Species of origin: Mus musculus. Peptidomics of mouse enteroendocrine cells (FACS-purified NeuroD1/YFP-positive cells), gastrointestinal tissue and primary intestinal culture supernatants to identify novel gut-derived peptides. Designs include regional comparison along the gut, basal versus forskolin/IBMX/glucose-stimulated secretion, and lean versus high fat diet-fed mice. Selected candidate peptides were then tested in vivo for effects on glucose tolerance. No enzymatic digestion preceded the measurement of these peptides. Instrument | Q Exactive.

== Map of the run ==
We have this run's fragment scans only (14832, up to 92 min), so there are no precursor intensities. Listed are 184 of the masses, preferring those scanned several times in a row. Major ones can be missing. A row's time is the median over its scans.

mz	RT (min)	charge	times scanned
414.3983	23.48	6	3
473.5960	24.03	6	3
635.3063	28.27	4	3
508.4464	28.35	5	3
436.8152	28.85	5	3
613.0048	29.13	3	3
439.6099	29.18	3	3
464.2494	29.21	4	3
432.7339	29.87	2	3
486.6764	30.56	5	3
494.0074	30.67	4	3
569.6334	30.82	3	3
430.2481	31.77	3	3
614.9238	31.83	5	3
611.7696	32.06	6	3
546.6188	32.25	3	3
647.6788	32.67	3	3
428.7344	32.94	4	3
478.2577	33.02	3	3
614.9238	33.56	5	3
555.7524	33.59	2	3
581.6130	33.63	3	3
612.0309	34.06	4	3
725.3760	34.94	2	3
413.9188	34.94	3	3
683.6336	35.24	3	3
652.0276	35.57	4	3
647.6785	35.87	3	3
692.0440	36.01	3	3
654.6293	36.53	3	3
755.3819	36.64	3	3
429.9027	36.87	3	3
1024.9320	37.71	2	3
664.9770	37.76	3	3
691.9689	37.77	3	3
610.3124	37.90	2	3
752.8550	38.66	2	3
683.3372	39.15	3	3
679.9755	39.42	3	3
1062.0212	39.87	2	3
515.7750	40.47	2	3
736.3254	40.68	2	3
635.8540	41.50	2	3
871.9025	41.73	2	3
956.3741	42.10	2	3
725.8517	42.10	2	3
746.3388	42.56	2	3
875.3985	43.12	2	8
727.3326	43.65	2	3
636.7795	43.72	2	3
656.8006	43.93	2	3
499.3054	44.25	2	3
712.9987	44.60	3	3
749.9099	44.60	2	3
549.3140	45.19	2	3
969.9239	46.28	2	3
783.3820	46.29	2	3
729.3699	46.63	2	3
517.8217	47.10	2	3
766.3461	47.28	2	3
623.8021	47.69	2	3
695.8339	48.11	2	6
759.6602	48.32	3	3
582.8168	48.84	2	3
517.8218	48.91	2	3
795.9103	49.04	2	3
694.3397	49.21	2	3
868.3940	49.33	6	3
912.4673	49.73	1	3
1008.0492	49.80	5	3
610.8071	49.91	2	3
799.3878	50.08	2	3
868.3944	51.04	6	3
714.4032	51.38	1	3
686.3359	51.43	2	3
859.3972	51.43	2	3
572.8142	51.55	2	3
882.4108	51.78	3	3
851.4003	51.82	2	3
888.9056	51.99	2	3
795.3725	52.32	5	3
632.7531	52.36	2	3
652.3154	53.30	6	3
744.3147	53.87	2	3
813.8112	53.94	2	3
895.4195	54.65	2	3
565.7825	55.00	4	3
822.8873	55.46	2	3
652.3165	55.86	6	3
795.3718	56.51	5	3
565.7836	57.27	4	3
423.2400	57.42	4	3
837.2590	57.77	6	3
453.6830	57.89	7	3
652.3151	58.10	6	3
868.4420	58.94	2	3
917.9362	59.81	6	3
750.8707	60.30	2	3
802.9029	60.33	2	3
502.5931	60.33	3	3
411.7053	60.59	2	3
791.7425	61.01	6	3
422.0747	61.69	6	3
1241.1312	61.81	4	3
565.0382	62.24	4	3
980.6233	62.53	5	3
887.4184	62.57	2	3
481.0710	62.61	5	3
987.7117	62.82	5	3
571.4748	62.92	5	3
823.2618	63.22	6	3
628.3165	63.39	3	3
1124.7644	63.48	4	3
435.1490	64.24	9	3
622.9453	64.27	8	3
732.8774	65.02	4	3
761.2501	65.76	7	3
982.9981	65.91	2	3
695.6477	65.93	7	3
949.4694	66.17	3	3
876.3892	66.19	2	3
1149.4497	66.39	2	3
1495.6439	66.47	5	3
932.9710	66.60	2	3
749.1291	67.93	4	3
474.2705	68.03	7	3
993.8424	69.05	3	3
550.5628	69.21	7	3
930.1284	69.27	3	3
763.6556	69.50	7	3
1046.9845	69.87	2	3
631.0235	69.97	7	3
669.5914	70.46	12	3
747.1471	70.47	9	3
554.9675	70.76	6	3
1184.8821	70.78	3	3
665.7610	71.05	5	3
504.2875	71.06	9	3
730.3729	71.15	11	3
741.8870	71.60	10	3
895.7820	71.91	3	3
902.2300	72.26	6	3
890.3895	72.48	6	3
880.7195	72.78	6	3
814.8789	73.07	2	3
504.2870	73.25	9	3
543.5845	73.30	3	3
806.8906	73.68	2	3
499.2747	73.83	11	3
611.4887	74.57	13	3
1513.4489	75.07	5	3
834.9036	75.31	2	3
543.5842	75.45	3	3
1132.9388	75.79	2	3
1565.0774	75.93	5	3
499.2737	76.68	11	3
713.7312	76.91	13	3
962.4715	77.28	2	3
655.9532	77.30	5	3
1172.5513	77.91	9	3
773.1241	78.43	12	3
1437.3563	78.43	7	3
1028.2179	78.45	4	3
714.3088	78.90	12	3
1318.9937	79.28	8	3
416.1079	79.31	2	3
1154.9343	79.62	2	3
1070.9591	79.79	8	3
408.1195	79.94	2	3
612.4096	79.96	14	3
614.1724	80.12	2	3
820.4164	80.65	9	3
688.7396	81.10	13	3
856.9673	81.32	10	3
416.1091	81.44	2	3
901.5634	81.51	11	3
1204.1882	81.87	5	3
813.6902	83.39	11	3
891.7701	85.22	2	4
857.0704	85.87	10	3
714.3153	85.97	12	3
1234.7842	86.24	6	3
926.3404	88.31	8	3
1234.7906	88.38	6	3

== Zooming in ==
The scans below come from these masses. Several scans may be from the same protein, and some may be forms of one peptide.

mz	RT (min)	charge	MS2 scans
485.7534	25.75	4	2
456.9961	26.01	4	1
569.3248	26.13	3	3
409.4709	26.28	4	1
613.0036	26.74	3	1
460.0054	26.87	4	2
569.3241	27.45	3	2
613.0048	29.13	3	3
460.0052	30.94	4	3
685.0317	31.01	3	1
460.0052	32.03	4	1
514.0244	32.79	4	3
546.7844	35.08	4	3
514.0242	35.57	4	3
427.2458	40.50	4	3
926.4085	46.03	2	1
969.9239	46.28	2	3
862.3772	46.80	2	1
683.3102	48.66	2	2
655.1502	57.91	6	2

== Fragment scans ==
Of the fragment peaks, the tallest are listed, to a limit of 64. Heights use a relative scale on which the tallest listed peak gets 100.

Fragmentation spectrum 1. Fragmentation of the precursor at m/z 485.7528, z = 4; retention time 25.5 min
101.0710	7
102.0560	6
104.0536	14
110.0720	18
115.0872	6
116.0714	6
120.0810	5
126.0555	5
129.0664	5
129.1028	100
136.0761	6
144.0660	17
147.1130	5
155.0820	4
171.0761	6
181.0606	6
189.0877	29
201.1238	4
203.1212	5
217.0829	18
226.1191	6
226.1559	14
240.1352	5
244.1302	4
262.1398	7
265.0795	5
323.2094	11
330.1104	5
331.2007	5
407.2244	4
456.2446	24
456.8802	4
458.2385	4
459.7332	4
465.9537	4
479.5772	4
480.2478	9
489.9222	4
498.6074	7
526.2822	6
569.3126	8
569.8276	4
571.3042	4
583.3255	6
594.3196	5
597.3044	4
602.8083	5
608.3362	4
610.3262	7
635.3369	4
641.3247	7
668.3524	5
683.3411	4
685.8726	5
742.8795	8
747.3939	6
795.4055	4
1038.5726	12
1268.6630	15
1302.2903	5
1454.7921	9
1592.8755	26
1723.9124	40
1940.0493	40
Interpreted peaks: 262.1398 -> y2 +KD, 456.2446 -> y4 +PP, 641.3247 -> y7 +GGA, 795.4055 -> y9 +GP, 498.6074 -> y15+++, 1592.8755 -> y16 +V, 1723.9124 -> y17 +M, 217.0829 -> b2 +DT, 742.8795 -> b15++, 244.1302 -> y2-H2O, 610.3262 -> y13-NH3++, 330.1104 -> b3-H2O, 189.0877 -> a2, 226.1191 -> internal GAP, 323.2094 -> internal PPK, 101.0710 -> imm(Q), 102.0560 -> imm(E), 104.0536 -> imm(M)
Peptide call: DTMVKEQKGKGPGGAPPKD
Est. probability: 0.90
Other candidates: -
Source protein: Gastrokine-1 (Gkn1, Q9CR36)

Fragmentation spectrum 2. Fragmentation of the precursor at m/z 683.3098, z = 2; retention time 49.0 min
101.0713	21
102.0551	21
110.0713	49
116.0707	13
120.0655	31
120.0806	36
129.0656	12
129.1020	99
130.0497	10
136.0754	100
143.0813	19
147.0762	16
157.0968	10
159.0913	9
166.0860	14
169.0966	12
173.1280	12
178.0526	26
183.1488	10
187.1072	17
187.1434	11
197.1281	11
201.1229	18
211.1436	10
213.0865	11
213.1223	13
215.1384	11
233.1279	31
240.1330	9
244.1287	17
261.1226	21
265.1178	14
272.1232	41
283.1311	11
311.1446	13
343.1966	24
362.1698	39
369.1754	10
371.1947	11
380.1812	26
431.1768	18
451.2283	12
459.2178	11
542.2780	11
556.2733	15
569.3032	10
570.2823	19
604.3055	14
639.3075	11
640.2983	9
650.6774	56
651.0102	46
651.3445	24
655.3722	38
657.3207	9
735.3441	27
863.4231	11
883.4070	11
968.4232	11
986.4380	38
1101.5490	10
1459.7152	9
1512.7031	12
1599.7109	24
Interpreted peaks: 120.0655 -> y1 +T, 283.1311 -> y2 +Y, 380.1812 -> y3 +P, 157.0968 -> b2 +VG, 272.1232 -> b3 +D, 371.1947 -> b4 +V, 556.2733 -> b6 +GQ, 657.3207 -> b7 +T, 986.4380 -> b10 +VDD, 102.0551 -> y1-H2O, 265.1178 -> y2-H2O, 362.1698 -> y3-H2O, 639.3075 -> b7-H2O, 640.2983 -> b7-NH3, 968.4232 -> b10-H2O, 129.1020 -> a2, 244.1287 -> a3, 343.1966 -> a4, 431.1768 -> internal TVDD, 101.0713 -> imm(Q), 136.0754 -> imm(Y)
Peptide call: VGDVGQTVDDPYT
Est. probability: 0.99
Other candidates: -
Source protein: Cofilin-1 (Cfl1, P18760)

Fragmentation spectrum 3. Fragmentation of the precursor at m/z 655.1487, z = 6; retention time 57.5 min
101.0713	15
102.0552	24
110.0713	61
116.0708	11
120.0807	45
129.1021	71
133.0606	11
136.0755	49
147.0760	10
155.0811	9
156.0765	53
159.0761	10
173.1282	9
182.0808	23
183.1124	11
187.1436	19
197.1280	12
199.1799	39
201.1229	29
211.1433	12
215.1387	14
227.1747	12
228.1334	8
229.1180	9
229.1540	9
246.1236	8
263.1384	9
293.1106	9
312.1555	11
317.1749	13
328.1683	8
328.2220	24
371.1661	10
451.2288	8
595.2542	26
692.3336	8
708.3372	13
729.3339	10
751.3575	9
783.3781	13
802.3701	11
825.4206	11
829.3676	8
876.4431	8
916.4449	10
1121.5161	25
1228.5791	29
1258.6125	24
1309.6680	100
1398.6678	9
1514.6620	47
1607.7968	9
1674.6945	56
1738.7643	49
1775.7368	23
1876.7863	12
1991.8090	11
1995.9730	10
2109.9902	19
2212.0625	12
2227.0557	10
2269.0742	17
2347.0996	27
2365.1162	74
Interpreted peaks: none
Peptide call: not identified

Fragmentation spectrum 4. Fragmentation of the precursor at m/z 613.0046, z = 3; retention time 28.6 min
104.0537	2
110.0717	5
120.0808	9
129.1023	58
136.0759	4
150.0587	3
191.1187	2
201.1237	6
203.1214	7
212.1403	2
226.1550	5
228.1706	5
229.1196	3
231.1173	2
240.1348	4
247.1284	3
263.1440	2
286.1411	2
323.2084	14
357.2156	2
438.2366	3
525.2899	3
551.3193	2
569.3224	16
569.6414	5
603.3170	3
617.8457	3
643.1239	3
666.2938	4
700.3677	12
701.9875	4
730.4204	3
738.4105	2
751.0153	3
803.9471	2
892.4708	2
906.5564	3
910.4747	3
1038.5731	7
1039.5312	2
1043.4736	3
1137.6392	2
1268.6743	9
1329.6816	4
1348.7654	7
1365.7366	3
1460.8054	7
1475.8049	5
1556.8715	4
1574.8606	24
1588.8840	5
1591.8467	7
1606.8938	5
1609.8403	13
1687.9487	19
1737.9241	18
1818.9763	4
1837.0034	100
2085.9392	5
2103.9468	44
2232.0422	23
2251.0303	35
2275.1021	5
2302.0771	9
Interpreted peaks: 150.0587 -> y1 +M, 263.1440 -> y2 +L, 603.3170 -> y5 +PKD, 700.3677 -> y6 +P, 1039.5312 -> y11, 1609.8403 -> y16, 1737.9241 -> y17 +K, 228.1706 -> b2 +VK, 357.2156 -> b3 +E, 1137.6392 -> b12, 569.3224 -> b12++, 617.8457 -> b13++ +P, 730.4204 -> b15++ +PK, 1574.8606 -> b16 +D, 1687.9487 -> b17 +L, 1591.8467 -> y16-H2O, 525.2899 -> b11-NH3++, 1556.8715 -> b16-H2O, 1837.0034 -> p, 323.2084 -> internal PPK, 438.2366 -> internal PPKD, 551.3193 -> internal PPKDL, 104.0537 -> imm(M)
Peptide call: VKEQKGKGPGGAPPKDLM
Est. probability: 0.99
Other candidates: -
Source protein: Gastrokine-1 (Gkn1, Q9CR36)

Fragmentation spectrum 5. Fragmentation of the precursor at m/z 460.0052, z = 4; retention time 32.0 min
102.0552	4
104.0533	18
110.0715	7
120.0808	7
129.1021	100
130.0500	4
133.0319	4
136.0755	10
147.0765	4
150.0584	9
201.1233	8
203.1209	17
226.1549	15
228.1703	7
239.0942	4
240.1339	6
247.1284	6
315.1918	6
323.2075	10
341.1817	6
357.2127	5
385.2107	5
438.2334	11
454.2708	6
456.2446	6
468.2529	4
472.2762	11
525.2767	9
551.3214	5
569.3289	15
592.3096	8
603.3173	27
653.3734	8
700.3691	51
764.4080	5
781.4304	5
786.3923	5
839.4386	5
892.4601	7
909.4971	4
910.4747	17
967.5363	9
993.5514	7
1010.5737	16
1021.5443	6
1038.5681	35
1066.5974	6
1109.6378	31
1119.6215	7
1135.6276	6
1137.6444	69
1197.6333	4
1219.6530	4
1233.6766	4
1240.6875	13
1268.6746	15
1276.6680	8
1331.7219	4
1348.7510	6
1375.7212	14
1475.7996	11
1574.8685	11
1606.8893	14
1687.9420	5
The same neutral mass as scan 4, at another charge, but 3 min later. Shared peaks include scan 4's b3, b12, b12++, b16, b17, y1, y5 and y6.
Interpreted peaks: 150.0584 -> y1 +M, 603.3173 -> y5, 700.3691 -> y6 +P, 228.1703 -> b2 +VK, 357.2127 -> b3 +E, 1066.5974 -> b11, 1137.6444 -> b12 +A, 569.3289 -> b12++, 1574.8685 -> b16, 1687.9420 -> b17 +L, 1119.6215 -> b12-H2O, 1109.6378 -> a12, 323.2075 -> internal PPK, 341.1817 -> internal PKD, 438.2334 -> internal PPKD, 551.3214 -> internal PPKDL, 102.0552 -> imm(E), 104.0533 -> imm(M)
Peptide call: VKEQKGKGPGGAPPKDLM
Est. probability: 0.90
Other candidates: -
Source protein: Gastrokine-1 (Gkn1, Q9CR36)

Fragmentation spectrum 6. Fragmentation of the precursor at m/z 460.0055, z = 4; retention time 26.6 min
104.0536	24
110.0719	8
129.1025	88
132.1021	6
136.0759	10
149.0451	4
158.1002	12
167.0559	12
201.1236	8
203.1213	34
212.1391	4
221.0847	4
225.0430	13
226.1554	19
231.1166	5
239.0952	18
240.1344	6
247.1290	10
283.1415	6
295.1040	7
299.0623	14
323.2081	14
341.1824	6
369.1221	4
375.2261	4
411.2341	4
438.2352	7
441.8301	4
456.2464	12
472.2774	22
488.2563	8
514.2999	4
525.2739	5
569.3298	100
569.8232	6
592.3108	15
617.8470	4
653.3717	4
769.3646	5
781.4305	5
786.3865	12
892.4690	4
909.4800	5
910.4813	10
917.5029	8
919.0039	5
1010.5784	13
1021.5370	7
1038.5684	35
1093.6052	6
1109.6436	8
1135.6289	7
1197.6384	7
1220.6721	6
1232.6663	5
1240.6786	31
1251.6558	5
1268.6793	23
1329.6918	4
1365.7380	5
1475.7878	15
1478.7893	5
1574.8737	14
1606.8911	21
Interpreted peaks: 132.1021 -> y1 +L, 247.1290 -> y2 +D, 375.2261 -> y3 +K, 472.2774 -> y4 +P, 569.3298 -> y5 +P, 1093.6052 -> y12, 1478.7893 -> y15 +EQK, 1606.8911 -> y16 +K, 231.1166 -> b2 +MV, 488.2563 -> b4 +KE, 1197.6384 -> b12, 1268.6793 -> b13 +A, 1365.7380 -> b14 +P, 1251.6558 -> b13-NH3, 203.1213 -> a2, 1240.6786 -> a13, 919.0039 -> p++, 283.1415 -> internal PGGA, 323.2081 -> internal PPK, 341.1824 -> internal PKD, 438.2352 -> internal PPKD, 514.2999 -> internal KEQK, 104.0536 -> imm(M)
Peptide call: MVKEQKGKGPGGAPPKDL
Est. probability: 0.99
Other candidates: -
Source protein: Gastrokine-1 (Gkn1, Q9CR36)

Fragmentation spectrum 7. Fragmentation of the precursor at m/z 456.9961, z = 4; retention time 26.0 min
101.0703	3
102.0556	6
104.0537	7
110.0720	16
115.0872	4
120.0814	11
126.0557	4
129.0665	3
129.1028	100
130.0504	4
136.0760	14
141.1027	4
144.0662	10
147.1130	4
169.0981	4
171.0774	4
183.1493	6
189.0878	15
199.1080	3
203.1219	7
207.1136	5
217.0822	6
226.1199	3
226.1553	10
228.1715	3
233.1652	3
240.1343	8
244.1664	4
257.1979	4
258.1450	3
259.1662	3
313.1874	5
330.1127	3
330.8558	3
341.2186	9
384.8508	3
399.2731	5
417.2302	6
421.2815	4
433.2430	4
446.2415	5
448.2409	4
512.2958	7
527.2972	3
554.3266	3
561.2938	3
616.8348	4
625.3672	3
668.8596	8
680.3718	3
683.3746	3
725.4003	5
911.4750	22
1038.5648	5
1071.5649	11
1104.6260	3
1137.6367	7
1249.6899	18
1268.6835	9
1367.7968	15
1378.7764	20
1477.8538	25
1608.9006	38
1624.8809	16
Against scan 1, the neutral mass is about 115.03 Da lighter. Shared peaks include scan 1's b2. Shifted by that mass: that scan's y2 to 147.1130 (y1 here), y4 to 341.2186 (y3 here), y9 to 680.3718 (y8 here), y16 to 1477.8538 (y15 here), y17 to 1608.9006 (y16 here).
Interpreted peaks: 147.1130 -> y1 +K, 244.1664 -> y2 +P, 341.2186 -> y3 +P, 680.3718 -> y8, 433.2430 -> y10++ +GK, 1378.7764 -> y14, 1477.8538 -> y15 +V, 1608.9006 -> y16 +M, 217.0822 -> b2 +DT, 129.1028 -> y1-H2O, 226.1553 -> y2-H2O, 1104.6260 -> y12-NH3, 616.8348 -> y13-H2O++, 330.1127 -> b3-H2O, 189.0878 -> a2, 226.1199 -> internal GAP, 101.0703 -> imm(Q), 102.0556 -> imm(E), 104.0537 -> imm(M)
Peptide call: DTMVKEQKGKGPGGAPPK
Est. probability: 0.90
Other candidates: -
Source protein: Gastrokine-1 (Gkn1, Q9CR36)

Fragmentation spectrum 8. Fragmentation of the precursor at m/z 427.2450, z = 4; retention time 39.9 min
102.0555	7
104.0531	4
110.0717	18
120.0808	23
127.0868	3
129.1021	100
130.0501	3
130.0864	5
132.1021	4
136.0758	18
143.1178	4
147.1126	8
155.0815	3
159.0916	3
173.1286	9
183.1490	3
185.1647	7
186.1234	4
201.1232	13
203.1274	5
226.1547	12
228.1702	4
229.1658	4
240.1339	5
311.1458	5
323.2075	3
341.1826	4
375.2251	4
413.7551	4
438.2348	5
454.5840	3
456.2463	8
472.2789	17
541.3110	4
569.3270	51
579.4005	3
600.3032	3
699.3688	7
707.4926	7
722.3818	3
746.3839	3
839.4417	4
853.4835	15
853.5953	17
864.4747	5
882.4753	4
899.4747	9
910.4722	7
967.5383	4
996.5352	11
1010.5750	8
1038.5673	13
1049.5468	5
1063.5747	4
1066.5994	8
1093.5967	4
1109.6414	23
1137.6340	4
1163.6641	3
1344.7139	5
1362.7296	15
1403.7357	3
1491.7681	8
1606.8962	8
Against scan 5, the neutral mass is about 131.04 Da lighter. Recurring here: that scan's b2, b11 and b12. Moved by the same mass: scan 5's y5 to 472.2789 (y4 here), y6 to 569.3270 (y5 here).
Interpreted peaks: 132.1021 -> y1 +L, 375.2251 -> y3 +KD, 472.2789 -> y4 +P, 569.3270 -> y5 +P, 1093.5967 -> y12, 1606.8962 -> y16, 228.1702 -> b2 +VK, 1066.5994 -> b11, 1137.6340 -> b12 +A, 1109.6414 -> a12, 853.4835 -> p++, 102.0555 -> imm(E)
Peptide call: VKEQKGKGPGGAPPKDL
Est. probability: 0.99
Other candidates: -
Source protein: Gastrokine-1 (Gkn1, Q9CR36)

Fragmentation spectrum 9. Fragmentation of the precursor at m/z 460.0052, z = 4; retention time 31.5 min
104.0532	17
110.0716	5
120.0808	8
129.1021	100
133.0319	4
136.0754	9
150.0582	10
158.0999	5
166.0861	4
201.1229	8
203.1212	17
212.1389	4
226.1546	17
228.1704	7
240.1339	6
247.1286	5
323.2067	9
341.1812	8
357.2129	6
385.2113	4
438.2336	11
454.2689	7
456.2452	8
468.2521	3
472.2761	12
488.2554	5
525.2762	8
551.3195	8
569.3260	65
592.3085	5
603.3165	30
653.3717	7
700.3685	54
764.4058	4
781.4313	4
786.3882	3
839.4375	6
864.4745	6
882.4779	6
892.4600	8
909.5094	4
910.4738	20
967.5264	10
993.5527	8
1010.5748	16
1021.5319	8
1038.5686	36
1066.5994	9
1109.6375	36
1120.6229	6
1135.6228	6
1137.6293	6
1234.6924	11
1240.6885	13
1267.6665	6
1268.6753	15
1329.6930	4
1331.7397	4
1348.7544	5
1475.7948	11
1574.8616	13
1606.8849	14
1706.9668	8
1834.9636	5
The same precursor as scan 5. Shared peaks include scan 5's b3, b11, b12, b12++, b16, y1, y5 and y6.
Interpreted peaks: 150.0582 -> y1 +M, 603.3165 -> y5, 700.3685 -> y6 +P, 228.1704 -> b2 +VK, 357.2129 -> b3 +E, 1066.5994 -> b11, 1137.6293 -> b12 +A, 569.3260 -> b12++, 1234.6924 -> b13 +P, 1331.7397 -> b14 +P, 1574.8616 -> b16 +KD, 488.2554 -> y4-H2O, 1109.6375 -> a12, 323.2067 -> internal PPK, 341.1812 -> internal PKD, 438.2336 -> internal PPKD, 454.2689 -> internal PKDL, 551.3195 -> internal PPKDL, 104.0532 -> imm(M)
Peptide call: VKEQKGKGPGGAPPKDLM
Est. probability: 0.90
Other candidates: -
Source protein: Gastrokine-1 (Gkn1, Q9CR36)

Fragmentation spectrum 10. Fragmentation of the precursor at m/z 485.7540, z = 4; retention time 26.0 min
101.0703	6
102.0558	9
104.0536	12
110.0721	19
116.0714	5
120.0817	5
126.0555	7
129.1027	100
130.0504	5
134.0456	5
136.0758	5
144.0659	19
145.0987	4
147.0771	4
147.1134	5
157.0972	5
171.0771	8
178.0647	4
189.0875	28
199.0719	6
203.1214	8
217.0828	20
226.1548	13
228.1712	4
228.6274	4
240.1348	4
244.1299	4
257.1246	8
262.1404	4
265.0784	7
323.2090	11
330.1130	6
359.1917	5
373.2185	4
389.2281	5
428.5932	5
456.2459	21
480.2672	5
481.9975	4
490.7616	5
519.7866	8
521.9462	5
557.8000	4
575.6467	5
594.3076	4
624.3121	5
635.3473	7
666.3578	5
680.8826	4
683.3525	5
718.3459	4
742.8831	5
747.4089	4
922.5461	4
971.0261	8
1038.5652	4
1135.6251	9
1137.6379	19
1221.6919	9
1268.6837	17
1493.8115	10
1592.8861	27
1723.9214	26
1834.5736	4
Same precursor as scan 1. The peaks in common include that scan's b2, b15++, y2, y4, y16 and y17.
Interpreted peaks: 134.0456 -> y1 +D, 262.1404 -> y2 +K, 359.1917 -> y3 +P, 456.2459 -> y4 +P, 228.6274 -> y4++, 490.7616 -> y11++, 1493.8115 -> y15, 747.4089 -> y15++, 1592.8861 -> y16 +V, 1723.9214 -> y17 +M, 217.0828 -> b2 +DT, 742.8831 -> b15++, 244.1299 -> y2-H2O, 199.0719 -> b2-H2O, 330.1130 -> b3-H2O, 189.0875 -> a2, 323.2090 -> internal PPK, 101.0703 -> imm(Q), 102.0558 -> imm(E), 104.0536 -> imm(M)
Peptide call: DTMVKEQKGKGPGGAPPKD
Est. probability: 0.99
Other candidates: -
Source protein: Gastrokine-1 (Gkn1, Q9CR36)

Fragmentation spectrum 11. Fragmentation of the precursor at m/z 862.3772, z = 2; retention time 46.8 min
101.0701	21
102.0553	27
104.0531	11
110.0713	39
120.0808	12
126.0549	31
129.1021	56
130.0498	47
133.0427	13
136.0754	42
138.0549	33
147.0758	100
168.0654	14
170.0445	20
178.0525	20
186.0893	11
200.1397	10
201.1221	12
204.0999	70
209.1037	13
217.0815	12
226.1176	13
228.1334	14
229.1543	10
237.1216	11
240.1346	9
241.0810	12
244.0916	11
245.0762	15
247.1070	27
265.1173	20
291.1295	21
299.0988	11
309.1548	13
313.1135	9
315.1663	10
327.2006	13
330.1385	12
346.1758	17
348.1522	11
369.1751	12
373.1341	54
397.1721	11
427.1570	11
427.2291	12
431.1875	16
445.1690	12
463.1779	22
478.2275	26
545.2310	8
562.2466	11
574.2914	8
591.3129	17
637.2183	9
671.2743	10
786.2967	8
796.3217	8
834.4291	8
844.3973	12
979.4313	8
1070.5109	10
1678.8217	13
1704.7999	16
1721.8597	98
Interpreted peaks: 147.0758 -> y1 +Q, 204.0999 -> y2 +G, 291.1295 -> y3 +S, 348.1522 -> y4 +G, 463.1779 -> y5 +D, 562.2466 -> y6 +V, 265.1173 -> b2 +YT, 478.2275 -> b4 +VN, 591.3129 -> b5 +I, 130.0498 -> y1-NH3, 330.1385 -> y4-H2O, 445.1690 -> y5-H2O, 247.1070 -> b2-H2O, 346.1758 -> b3-H2O, 574.2914 -> b5-NH3, 237.1216 -> a2, 315.1663 -> internal TVN, 327.2006 -> internal VNI, 101.0701 -> imm(Q), 136.0754 -> imm(Y)
Peptide call: YTVNINGNDGNVDGSGQ
Est. probability: 0.99
Other candidates: -
Source protein: Gastrokine-1 (Gkn1, Q9CR36)

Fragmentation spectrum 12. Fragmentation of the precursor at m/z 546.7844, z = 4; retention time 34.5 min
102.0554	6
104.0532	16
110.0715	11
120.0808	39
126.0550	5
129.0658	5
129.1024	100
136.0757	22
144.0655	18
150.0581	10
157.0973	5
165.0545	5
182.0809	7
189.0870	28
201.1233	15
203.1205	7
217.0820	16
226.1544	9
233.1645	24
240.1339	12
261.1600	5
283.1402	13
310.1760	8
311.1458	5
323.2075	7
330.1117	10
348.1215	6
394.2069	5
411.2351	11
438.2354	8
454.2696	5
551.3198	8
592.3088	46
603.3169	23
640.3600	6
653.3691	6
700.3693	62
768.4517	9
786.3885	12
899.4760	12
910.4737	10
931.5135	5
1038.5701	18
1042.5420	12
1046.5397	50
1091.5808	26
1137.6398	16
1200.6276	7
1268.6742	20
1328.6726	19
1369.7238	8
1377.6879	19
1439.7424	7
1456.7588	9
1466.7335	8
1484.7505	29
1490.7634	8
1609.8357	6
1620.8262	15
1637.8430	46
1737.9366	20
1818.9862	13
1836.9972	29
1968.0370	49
Compared with scan 10, the neutral mass is about 244.12 Da heavier. Shared peaks include scan 10's b2. Moved by the same mass: that scan's y3 to 603.3169 (y5 here), y4 to 700.3693 (y6 here), y15 to 1737.9366 (y17 here), y16 to 1836.9972 (y18 here), y17 to 1968.0370 (y19 here).
Interpreted peaks: 150.0581 -> y1 +M, 603.3169 -> y5, 700.3693 -> y6 +P, 1609.8357 -> y16, 1737.9366 -> y17 +K, 1836.9972 -> y18 +V, 1968.0370 -> y19 +M, 217.0820 -> b2 +DT, 348.1215 -> b3 +M, 1484.7505 -> b15, 1818.9862 -> y18-H2O, 330.1117 -> b3-H2O, 1466.7335 -> b15-H2O, 189.0870 -> a2, 1456.7588 -> a15, 283.1402 -> internal PGGA, 323.2075 -> internal PPK, 438.2354 -> internal PPKD, 551.3198 -> internal PPKDL, 102.0554 -> imm(E), 104.0532 -> imm(M)
Peptide call: DTMVKEQKGKGPGGAPPKDLM
Est. probability: 0.90
Other candidates: -
Source protein: Gastrokine-1 (Gkn1, Q9CR36)

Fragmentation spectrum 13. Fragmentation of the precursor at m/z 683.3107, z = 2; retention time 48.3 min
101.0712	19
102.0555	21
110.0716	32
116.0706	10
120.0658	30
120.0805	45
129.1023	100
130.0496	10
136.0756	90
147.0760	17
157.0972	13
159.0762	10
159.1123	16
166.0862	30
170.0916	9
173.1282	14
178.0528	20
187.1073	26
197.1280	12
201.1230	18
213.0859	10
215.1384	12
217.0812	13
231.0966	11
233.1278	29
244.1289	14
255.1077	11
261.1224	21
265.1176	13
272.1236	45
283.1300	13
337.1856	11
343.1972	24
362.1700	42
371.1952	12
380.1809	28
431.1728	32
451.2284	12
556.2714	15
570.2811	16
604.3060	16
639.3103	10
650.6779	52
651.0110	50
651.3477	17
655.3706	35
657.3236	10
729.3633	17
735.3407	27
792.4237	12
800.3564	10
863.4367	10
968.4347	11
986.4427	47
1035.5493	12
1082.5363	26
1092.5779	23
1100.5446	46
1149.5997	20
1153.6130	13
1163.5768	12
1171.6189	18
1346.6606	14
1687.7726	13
The same precursor as scan 2. Shared peaks include scan 2's b3, b4, b6, b7, b10, y1, y2 and y3.
Interpreted peaks: 120.0658 -> y1 +T, 283.1300 -> y2 +Y, 380.1809 -> y3 +P, 157.0972 -> b2 +VG, 272.1236 -> b3 +D, 371.1952 -> b4 +V, 556.2714 -> b6 +GQ, 657.3236 -> b7 +T, 986.4427 -> b10 +VDD, 102.0555 -> y1-H2O, 265.1176 -> y2-H2O, 362.1700 -> y3-H2O, 639.3103 -> b7-H2O, 968.4347 -> b10-H2O, 129.1023 -> a2, 244.1289 -> a3, 343.1972 -> a4, 101.0712 -> imm(Q), 136.0756 -> imm(Y)
Peptide call: VGDVGQTVDDPYT
Est. probability: 0.99
Other candidates: -
Source protein: Cofilin-1 (Cfl1, P18760)
Probably co-isolated: GGTGGGSVRIGSGGVF [z=2] - 166.0862 -> y1, 729.3633 -> b9, 1092.5779 -> y12, 1100.5446 -> b14, 1149.5997 -> y13

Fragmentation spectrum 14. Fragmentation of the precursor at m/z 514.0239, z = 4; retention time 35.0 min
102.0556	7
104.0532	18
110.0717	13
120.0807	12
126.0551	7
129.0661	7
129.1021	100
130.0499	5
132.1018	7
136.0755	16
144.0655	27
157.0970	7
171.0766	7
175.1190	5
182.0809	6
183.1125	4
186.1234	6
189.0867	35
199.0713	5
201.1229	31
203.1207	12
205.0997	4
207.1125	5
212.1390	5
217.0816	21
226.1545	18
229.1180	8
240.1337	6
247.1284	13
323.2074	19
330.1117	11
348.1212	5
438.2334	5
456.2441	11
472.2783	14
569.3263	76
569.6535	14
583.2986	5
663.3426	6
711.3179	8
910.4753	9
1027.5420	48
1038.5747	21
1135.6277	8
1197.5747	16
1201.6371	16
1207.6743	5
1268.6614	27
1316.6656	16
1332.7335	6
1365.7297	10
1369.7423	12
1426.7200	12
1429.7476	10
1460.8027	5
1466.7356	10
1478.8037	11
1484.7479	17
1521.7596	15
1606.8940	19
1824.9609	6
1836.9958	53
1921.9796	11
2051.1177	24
Relative to scan 10, the neutral mass is about 113.08 Da heavier. Shared peaks include that scan's b2. Shifted by that mass: scan 10's y1 to 247.1284 (y2 here), y3 to 472.2783 (y4 here), y4 to 569.3263 (y5 here), y15 to 1606.8940 (y16 here), y17 to 1836.9958 (y18 here).
Interpreted peaks: 132.1018 -> y1 +L, 247.1284 -> y2 +D, 472.2783 -> y4 +PK, 569.3263 -> y5 +P, 1478.8037 -> y15, 1606.8940 -> y16 +K, 1836.9958 -> y18 +MV, 217.0816 -> b2 +DT, 348.1212 -> b3 +M, 1484.7479 -> b15, 1921.9796 -> b19, 229.1180 -> y2-H2O, 1332.7335 -> y14-NH3, 199.0713 -> b2-H2O, 330.1117 -> b3-H2O, 1466.7356 -> b15-H2O, 189.0867 -> a2, 323.2074 -> internal PPK, 438.2334 -> internal PPKD, 102.0556 -> imm(E), 104.0532 -> imm(M)
Peptide call: DTMVKEQKGKGPGGAPPKDL
Est. probability: 0.90
Other candidates: -
Source protein: Gastrokine-1 (Gkn1, Q9CR36)

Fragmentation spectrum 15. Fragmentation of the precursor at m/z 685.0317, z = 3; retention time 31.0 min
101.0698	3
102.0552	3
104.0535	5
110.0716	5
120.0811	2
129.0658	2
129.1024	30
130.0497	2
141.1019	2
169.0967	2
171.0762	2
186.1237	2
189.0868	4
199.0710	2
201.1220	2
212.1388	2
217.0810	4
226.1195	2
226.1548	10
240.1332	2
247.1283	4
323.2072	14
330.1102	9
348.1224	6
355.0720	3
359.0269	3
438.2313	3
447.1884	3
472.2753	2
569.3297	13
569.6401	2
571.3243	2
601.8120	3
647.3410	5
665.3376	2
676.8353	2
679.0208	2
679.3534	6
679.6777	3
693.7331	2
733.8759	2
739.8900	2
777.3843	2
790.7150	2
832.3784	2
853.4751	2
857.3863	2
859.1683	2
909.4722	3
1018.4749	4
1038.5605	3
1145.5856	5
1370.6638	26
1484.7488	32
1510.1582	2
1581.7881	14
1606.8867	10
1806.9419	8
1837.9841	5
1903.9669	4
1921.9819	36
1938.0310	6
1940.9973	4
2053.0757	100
The same neutral mass as scan 14, at another charge, but 4 min earlier. The peaks in common include scan 14's b2, b3, b15, b19, y2, y4, y5 and y16.
Interpreted peaks: 247.1283 -> y2 +DL, 472.2753 -> y4 +PK, 569.3297 -> y5 +P, 739.8900 -> y15++, 1606.8867 -> y16 +K, 853.4751 -> y17++ +V, 1938.0310 -> y19 +TM, 217.0810 -> b2 +DT, 348.1224 -> b3 +M, 447.1884 -> b4 +V, 832.3784 -> b7 +KEQ, 1145.5856 -> b10 +KGK, 601.8120 -> b11++ +G, 1484.7488 -> b15, 1581.7881 -> b16 +P, 1806.9419 -> b18 +PK, 1921.9819 -> b19 +D, 199.0710 -> b2-H2O, 330.1102 -> b3-H2O, 733.8759 -> b15-H2O++, 1903.9669 -> b19-H2O, 189.0868 -> a2, 679.0208 -> p-H2O+++, 679.3534 -> p-NH3+++, 2053.0757 -> p, 129.0658 -> internal GA, 141.1019 -> internal AP-CO, 169.0967 -> internal AP, 186.1237 -> internal KG, 226.1195 -> internal GAP, 226.1548 -> internal PK, 323.2072 -> internal PPK, 438.2313 -> internal PPKD, 101.0698 -> imm(Q), 102.0552 -> imm(E), 104.0535 -> imm(M)
Peptide call: DTMVKEQKGKGPGGAPPKDL
Est. probability: 0.99
Other candidates: -
Source protein: Gastrokine-1 (Gkn1, Q9CR36)

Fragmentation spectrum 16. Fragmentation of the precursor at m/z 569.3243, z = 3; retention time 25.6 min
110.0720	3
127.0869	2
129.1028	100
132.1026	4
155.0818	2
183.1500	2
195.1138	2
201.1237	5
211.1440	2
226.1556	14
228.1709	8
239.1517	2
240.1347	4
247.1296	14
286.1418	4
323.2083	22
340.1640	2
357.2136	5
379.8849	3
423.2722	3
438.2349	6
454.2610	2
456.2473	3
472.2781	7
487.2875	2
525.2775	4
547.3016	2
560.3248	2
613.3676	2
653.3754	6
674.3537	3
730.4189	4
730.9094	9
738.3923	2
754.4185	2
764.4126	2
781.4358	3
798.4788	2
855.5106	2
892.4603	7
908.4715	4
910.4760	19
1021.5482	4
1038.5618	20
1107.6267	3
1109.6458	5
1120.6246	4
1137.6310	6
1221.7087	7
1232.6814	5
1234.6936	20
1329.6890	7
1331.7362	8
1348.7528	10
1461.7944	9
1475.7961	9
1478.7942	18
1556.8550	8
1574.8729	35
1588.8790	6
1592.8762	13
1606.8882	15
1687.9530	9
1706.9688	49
The same neutral mass as scan 8, at another charge, but 14 min earlier. The peaks in common include that scan's b2, b12, y1, y4 and y16.
Interpreted peaks: 132.1026 -> y1 +L, 247.1296 -> y2 +D, 472.2781 -> y4 +PK, 754.4185 -> y8, 908.4715 -> y10 +GP, 547.3016 -> y12++ +GK, 1221.7087 -> y13 +K, 1478.7942 -> y15 +EQ, 1606.8882 -> y16 +K, 228.1709 -> b2 +VK, 357.2136 -> b3 +E, 613.3676 -> b5 +QK, 798.4788 -> b7 +GK, 855.5106 -> b8 +G, 1137.6310 -> b12, 1234.6936 -> b13 +P, 1331.7362 -> b14 +P, 730.4189 -> b15++ +K, 1574.8729 -> b16 +D, 454.2610 -> y4-H2O, 1461.7944 -> y15-NH3, 730.9094 -> y15-H2O++, 1588.8790 -> y16-H2O, 211.1440 -> b2-NH3, 1120.6246 -> b12-NH3, 560.3248 -> b12-H2O++, 1556.8550 -> b16-H2O, 1109.6458 -> a12, 323.2083 -> internal PPK, 438.2349 -> internal PPKD
Peptide call: VKEQKGKGPGGAPPKDL
Est. probability: 0.99
Other candidates: -
Source protein: Gastrokine-1 (Gkn1, Q9CR36)

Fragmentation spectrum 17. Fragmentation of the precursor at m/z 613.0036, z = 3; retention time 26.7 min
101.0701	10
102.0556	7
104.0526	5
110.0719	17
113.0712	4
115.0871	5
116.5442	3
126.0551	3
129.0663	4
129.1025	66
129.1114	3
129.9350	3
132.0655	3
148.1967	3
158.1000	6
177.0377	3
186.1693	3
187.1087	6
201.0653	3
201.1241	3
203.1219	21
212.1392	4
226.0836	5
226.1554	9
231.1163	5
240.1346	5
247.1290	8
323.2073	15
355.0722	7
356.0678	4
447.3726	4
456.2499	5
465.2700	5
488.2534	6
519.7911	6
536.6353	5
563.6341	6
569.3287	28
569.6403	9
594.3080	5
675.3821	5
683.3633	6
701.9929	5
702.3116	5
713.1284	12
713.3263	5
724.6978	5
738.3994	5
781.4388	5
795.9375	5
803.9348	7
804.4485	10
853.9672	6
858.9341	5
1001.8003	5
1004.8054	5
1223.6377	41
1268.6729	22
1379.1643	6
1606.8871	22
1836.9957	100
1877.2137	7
The same neutral mass as scan 6, at another charge and at about the same time. The peaks in common include scan 6's b2, b4, b13, y2, y5 and y16.
Interpreted peaks: 247.1290 -> y2 +DL, 569.3287 -> y5 +PPK, 675.3821 -> y14++, 1606.8871 -> y16 +KE, 803.9348 -> y16++, 231.1163 -> b2 +MV, 488.2534 -> b4 +KE, 465.2700 -> b8++, 1268.6729 -> b13, 683.3633 -> b14++ +P, 795.9375 -> b16++ +PK, 203.1219 -> a2, 1836.9957 -> p, 323.2073 -> internal PPK, 101.0701 -> imm(Q), 102.0556 -> imm(E), 104.0526 -> imm(M)
Peptide call: MVKEQKGKGPGGAPPKDL
Est. probability: 0.90
Other candidates: -
Source protein: Gastrokine-1 (Gkn1, Q9CR36)

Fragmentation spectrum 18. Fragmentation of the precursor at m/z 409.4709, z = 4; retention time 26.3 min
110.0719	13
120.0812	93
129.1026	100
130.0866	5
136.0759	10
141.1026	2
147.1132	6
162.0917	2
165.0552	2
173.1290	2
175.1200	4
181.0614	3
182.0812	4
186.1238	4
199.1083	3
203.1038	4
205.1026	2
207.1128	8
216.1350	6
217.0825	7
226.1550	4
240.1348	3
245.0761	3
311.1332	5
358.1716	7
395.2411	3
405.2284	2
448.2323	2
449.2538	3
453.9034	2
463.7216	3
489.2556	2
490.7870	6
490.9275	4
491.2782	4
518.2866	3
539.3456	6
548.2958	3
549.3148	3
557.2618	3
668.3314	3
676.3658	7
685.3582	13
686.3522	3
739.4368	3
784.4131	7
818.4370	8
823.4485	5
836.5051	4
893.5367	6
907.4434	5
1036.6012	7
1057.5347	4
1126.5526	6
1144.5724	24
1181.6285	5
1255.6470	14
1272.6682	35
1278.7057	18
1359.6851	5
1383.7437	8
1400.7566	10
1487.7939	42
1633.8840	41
Interpreted peaks: 147.1132 -> y1 +K, 548.2958 -> y4 +RMN, 685.3582 -> y5 +H, 784.4131 -> y6 +V, 449.2538 -> y7++ +I, 1057.5347 -> y8 +C(cam), 1144.5724 -> y9 +S, 1272.6682 -> y10 +K, 1400.7566 -> y11 +K, 1487.7939 -> y12 +S, 129.1026 -> y1-H2O, 130.0866 -> y1-NH3, 668.3314 -> y5-NH3, 1126.5526 -> y9-H2O, 1255.6470 -> y10-NH3, 1383.7437 -> y11-NH3, 207.1128 -> a2, 216.1350 -> internal SK, 110.0719 -> imm(H), 120.0812 -> imm(F)
Peptide call: FSKKSC(cam)IVHRMNK
Est. probability: 0.99
Other candidates: -
Source protein: Gastrokine-1 (Gkn1, Q9CR36)

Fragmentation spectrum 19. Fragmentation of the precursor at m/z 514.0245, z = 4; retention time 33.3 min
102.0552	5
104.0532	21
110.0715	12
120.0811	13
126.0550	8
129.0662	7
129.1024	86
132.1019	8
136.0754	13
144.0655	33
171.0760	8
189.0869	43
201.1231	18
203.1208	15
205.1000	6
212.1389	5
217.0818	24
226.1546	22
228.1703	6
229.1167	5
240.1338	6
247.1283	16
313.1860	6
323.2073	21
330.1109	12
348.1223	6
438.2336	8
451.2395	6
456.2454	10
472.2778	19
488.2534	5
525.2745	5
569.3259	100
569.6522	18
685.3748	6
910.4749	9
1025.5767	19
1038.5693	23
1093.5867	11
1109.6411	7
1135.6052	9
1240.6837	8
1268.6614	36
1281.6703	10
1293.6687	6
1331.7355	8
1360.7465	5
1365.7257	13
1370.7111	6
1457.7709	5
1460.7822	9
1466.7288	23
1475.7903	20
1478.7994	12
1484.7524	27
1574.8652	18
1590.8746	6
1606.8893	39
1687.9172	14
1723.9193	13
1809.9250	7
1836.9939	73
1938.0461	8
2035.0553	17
The same precursor as scan 14, but 2 min earlier. Shared peaks include that scan's b15, y1, y2, y4, y5, y15, y16 and y18.
Interpreted peaks: 132.1019 -> y1 +L, 247.1283 -> y2 +D, 472.2778 -> y4 +PK, 569.3259 -> y5 +P, 1478.7994 -> y15, 1606.8893 -> y16 +K, 1836.9939 -> y18 +MV, 1938.0461 -> y19 +T, 217.0818 -> b2 +DT, 348.1223 -> b3 +M, 1484.7524 -> b15, 229.1167 -> y2-H2O, 1331.7355 -> y14-H2O, 1460.7822 -> y15-H2O, 330.1109 -> b3-H2O, 1281.6703 -> b12-H2O, 1466.7288 -> b15-H2O, 189.0869 -> a2, 129.0662 -> internal GA, 226.1546 -> internal PK, 228.1703 -> internal VK, 323.2073 -> internal PPK, 438.2336 -> internal PPKD, 488.2534 -> internal MVKE, 102.0552 -> imm(E), 104.0532 -> imm(M)
Peptide call: DTMVKEQKGKGPGGAPPKDL
Est. probability: 0.99
Other candidates: -
Source protein: Gastrokine-1 (Gkn1, Q9CR36)

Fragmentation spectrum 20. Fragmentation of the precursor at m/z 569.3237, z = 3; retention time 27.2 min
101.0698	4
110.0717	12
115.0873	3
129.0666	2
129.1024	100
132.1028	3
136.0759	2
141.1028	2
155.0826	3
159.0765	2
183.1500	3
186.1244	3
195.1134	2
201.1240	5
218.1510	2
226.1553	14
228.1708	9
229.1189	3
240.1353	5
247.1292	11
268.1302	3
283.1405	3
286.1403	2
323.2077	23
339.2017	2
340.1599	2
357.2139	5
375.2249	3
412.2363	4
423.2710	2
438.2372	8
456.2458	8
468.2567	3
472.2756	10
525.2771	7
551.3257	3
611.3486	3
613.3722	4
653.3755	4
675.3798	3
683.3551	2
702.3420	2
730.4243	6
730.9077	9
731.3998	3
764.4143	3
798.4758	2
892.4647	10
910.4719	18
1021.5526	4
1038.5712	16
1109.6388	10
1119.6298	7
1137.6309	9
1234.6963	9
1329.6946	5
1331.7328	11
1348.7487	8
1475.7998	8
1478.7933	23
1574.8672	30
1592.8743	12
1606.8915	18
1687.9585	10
The same neutral mass as scan 8, in a different charge state, but 13 min earlier. Recurring here: that scan's b2, b12, y1, y3, y4 and y16.
Interpreted peaks: 132.1028 -> y1 +L, 247.1292 -> y2 +D, 375.2249 -> y3 +K, 472.2756 -> y4 +P, 611.3486 -> y13++, 675.3798 -> y14++ +Q, 1478.7933 -> y15 +E, 1606.8915 -> y16 +K, 228.1708 -> b2 +VK, 357.2139 -> b3 +E, 613.3722 -> b5 +QK, 798.4758 -> b7 +GK, 1137.6309 -> b12, 1234.6963 -> b13 +P, 1331.7328 -> b14 +P, 730.4243 -> b15++ +K, 1574.8672 -> b16 +D, 229.1189 -> y2-H2O, 551.3257 -> y5-H2O, 730.9077 -> y15-H2O++, 731.3998 -> y15-NH3++, 339.2017 -> b3-H2O, 1119.6298 -> b12-H2O, 1109.6388 -> a12, 283.1405 -> internal PGGA, 323.2077 -> internal PPK, 438.2372 -> internal PPKD, 101.0698 -> imm(Q)
Peptide call: VKEQKGKGPGGAPPKDL
Est. probability: 0.99
Other candidates: -
Source protein: Gastrokine-1 (Gkn1, Q9CR36)

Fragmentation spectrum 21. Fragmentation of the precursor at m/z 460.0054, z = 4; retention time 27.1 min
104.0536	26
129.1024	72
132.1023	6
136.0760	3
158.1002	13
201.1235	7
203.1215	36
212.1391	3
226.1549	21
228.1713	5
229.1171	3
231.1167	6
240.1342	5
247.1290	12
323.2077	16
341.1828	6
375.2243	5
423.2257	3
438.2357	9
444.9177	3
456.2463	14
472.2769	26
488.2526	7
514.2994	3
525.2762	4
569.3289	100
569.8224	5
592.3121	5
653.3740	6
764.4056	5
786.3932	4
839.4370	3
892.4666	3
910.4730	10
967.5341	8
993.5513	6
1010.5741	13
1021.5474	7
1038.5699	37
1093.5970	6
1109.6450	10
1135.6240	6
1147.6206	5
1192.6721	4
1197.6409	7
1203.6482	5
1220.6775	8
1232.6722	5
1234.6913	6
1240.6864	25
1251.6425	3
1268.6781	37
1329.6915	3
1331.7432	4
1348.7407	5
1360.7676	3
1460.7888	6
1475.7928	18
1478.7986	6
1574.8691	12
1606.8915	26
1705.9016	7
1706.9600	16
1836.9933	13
Same precursor as scan 6. Recurring here: that scan's y1, y2, y3, y4, y5, y12, y15 and y16.
Interpreted peaks: 132.1023 -> y1 +L, 247.1290 -> y2 +D, 375.2243 -> y3 +K, 472.2769 -> y4 +P, 569.3289 -> y5 +P, 1093.5970 -> y12, 1478.7986 -> y15 +EQK, 1606.8915 -> y16 +K, 231.1167 -> b2 +MV, 488.2526 -> b4 +KE, 1197.6409 -> b12, 1268.6781 -> b13 +A, 1705.9016 -> b17, 229.1171 -> y2-H2O, 1331.7432 -> y14-H2O, 1460.7888 -> y15-H2O, 1251.6425 -> b13-NH3, 203.1215 -> a2, 1240.6864 -> a13, 1836.9933 -> p, 226.1549 -> internal PK, 228.1713 -> internal VK, 323.2077 -> internal PPK, 341.1828 -> internal PKD, 438.2357 -> internal PPKD, 514.2994 -> internal KEQK, 104.0536 -> imm(M)
Peptide call: MVKEQKGKGPGGAPPKDL
Est. probability: 0.99
Other candidates: -
Source protein: Gastrokine-1 (Gkn1, Q9CR36)

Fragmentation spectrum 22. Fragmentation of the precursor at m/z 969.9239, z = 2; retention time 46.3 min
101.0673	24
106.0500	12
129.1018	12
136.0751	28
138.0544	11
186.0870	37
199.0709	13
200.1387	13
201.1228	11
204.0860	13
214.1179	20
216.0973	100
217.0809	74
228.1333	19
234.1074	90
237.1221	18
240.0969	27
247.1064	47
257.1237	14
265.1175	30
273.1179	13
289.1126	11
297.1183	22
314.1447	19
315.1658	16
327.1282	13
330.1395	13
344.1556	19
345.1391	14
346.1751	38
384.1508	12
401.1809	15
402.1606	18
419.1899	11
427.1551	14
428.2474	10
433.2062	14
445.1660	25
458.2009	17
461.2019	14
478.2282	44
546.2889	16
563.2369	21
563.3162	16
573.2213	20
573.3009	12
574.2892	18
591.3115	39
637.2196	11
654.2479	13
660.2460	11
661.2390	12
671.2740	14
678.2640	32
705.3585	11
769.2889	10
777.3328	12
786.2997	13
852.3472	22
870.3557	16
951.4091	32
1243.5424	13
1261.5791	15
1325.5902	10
Compared with scan 11, this peptide measures about 215.09 Da heavier. Shared peaks include that scan's b2, b4 and b5. Moved by the same mass: that scan's y2 to 419.1899 (y4 here), y4 to 563.2369 (y6 here), y5 to 678.2640 (y7 here), y6 to 777.3328 (y8 here).
Interpreted peaks: 106.0500 -> y1 +S, 234.1074 -> y2 +Q, 419.1899 -> y4 +GQ, 563.2369 -> y6 +GS, 678.2640 -> y7 +D, 777.3328 -> y8 +V, 265.1175 -> b2 +YT, 478.2282 -> b4 +VN, 591.3115 -> b5 +I, 705.3585 -> b6 +N, 1261.5791 -> b12, 216.0973 -> y2-H2O, 217.0809 -> y2-NH3, 344.1556 -> y3-H2O, 345.1391 -> y3-NH3, 401.1809 -> y4-H2O, 402.1606 -> y4-NH3, 660.2460 -> y7-H2O, 661.2390 -> y7-NH3, 247.1064 -> b2-H2O, 346.1751 -> b3-H2O, 461.2019 -> b4-NH3, 573.3009 -> b5-H2O, 574.2892 -> b5-NH3, 237.1221 -> a2, 563.3162 -> a5, 186.0870 -> internal GQ, 200.1387 -> internal NI-CO, 201.1228 -> internal TV, 214.1179 -> internal VN, 228.1333 -> internal NI, 257.1237 -> internal QQ, 273.1179 -> internal SGQ, 314.1447 -> internal GQQ, 315.1658 -> internal TVN, 330.1395 -> internal GSGQ, 428.2474 -> internal TVNI, 136.0751 -> imm(Y)
Peptide call: YTVNINGNDGNVDGSGQQS
Est. probability: 0.99
Other candidates: -
Source protein: Gastrokine-1 (Gkn1, Q9CR36)

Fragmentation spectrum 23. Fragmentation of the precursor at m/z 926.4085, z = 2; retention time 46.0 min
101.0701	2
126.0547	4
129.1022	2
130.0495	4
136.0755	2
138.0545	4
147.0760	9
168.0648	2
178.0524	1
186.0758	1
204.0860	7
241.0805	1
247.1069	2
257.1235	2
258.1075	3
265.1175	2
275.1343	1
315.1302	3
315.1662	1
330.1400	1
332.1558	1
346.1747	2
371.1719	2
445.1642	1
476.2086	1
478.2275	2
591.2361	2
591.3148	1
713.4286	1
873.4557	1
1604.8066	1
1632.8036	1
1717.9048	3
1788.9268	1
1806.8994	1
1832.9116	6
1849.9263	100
Relative to scan 22, this peptide measures about 87.03 Da lighter. The peaks in common include scan 22's b2, b4 and b5. Moved by the same mass: scan 22's y2 to 147.0760 (y1 here), y4 to 332.1558 (y3 here), y6 to 476.2086 (y5 here), y7 to 591.2361 (y6 here).
Interpreted peaks: 147.0760 -> y1 +Q, 275.1343 -> y2 +Q, 332.1558 -> y3 +G, 476.2086 -> y5 +GS, 591.2361 -> y6 +D, 265.1175 -> b2 +YT, 478.2275 -> b4 +VN, 591.3148 -> b5 +I, 130.0495 -> y1-NH3, 257.1235 -> y2-H2O, 258.1075 -> y2-NH3, 315.1302 -> y3-NH3, 247.1069 -> b2-H2O, 346.1747 -> b3-H2O, 101.0701 -> imm(Q), 136.0755 -> imm(Y)
Peptide call: YTVNINGNDGNVDGSGQQ
Est. probability: 0.90
Other candidates: -
Source protein: Gastrokine-1 (Gkn1, Q9CR36)

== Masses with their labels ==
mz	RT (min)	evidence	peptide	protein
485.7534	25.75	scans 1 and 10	DTMVKEQKGKGPGGAPPKD	Gkn1
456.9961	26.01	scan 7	DTMVKEQKGKGPGGAPPK	Gkn1
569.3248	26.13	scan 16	VKEQKGKGPGGAPPKDL	Gkn1
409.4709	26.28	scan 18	FSKKSC(cam)IVHRMNK	Gkn1
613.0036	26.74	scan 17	MVKEQKGKGPGGAPPKDL	Gkn1
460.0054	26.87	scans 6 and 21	MVKEQKGKGPGGAPPKDL	Gkn1
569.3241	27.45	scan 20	VKEQKGKGPGGAPPKDL	Gkn1
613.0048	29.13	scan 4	VKEQKGKGPGGAPPKDLM	Gkn1
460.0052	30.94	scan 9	VKEQKGKGPGGAPPKDLM	Gkn1
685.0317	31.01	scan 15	DTMVKEQKGKGPGGAPPKDL	Gkn1
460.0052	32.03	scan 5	VKEQKGKGPGGAPPKDLM	Gkn1
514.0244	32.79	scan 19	DTMVKEQKGKGPGGAPPKDL	Gkn1
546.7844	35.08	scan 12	DTMVKEQKGKGPGGAPPKDLM	Gkn1
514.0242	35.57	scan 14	DTMVKEQKGKGPGGAPPKDL	Gkn1
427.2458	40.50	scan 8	VKEQKGKGPGGAPPKDL	Gkn1
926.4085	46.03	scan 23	YTVNINGNDGNVDGSGQQ	Gkn1
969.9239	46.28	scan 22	YTVNINGNDGNVDGSGQQS	Gkn1
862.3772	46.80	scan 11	YTVNINGNDGNVDGSGQ	Gkn1
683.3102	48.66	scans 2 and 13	VGDVGQTVDDPYT	Cfl1
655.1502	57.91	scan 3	unassigned	-

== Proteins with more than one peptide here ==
- Scans 1, 4, 5, 6, 7, 8, 9, 10, 11, 12, 14, 15, 16, 17, 18, 19, 20, 21, 22 and 23: 11 peptides of Gastrokine-1 (Gkn1, Q9CR36). These scans cover residues 21-39, 76-88 and 98-118 of its 184 residues.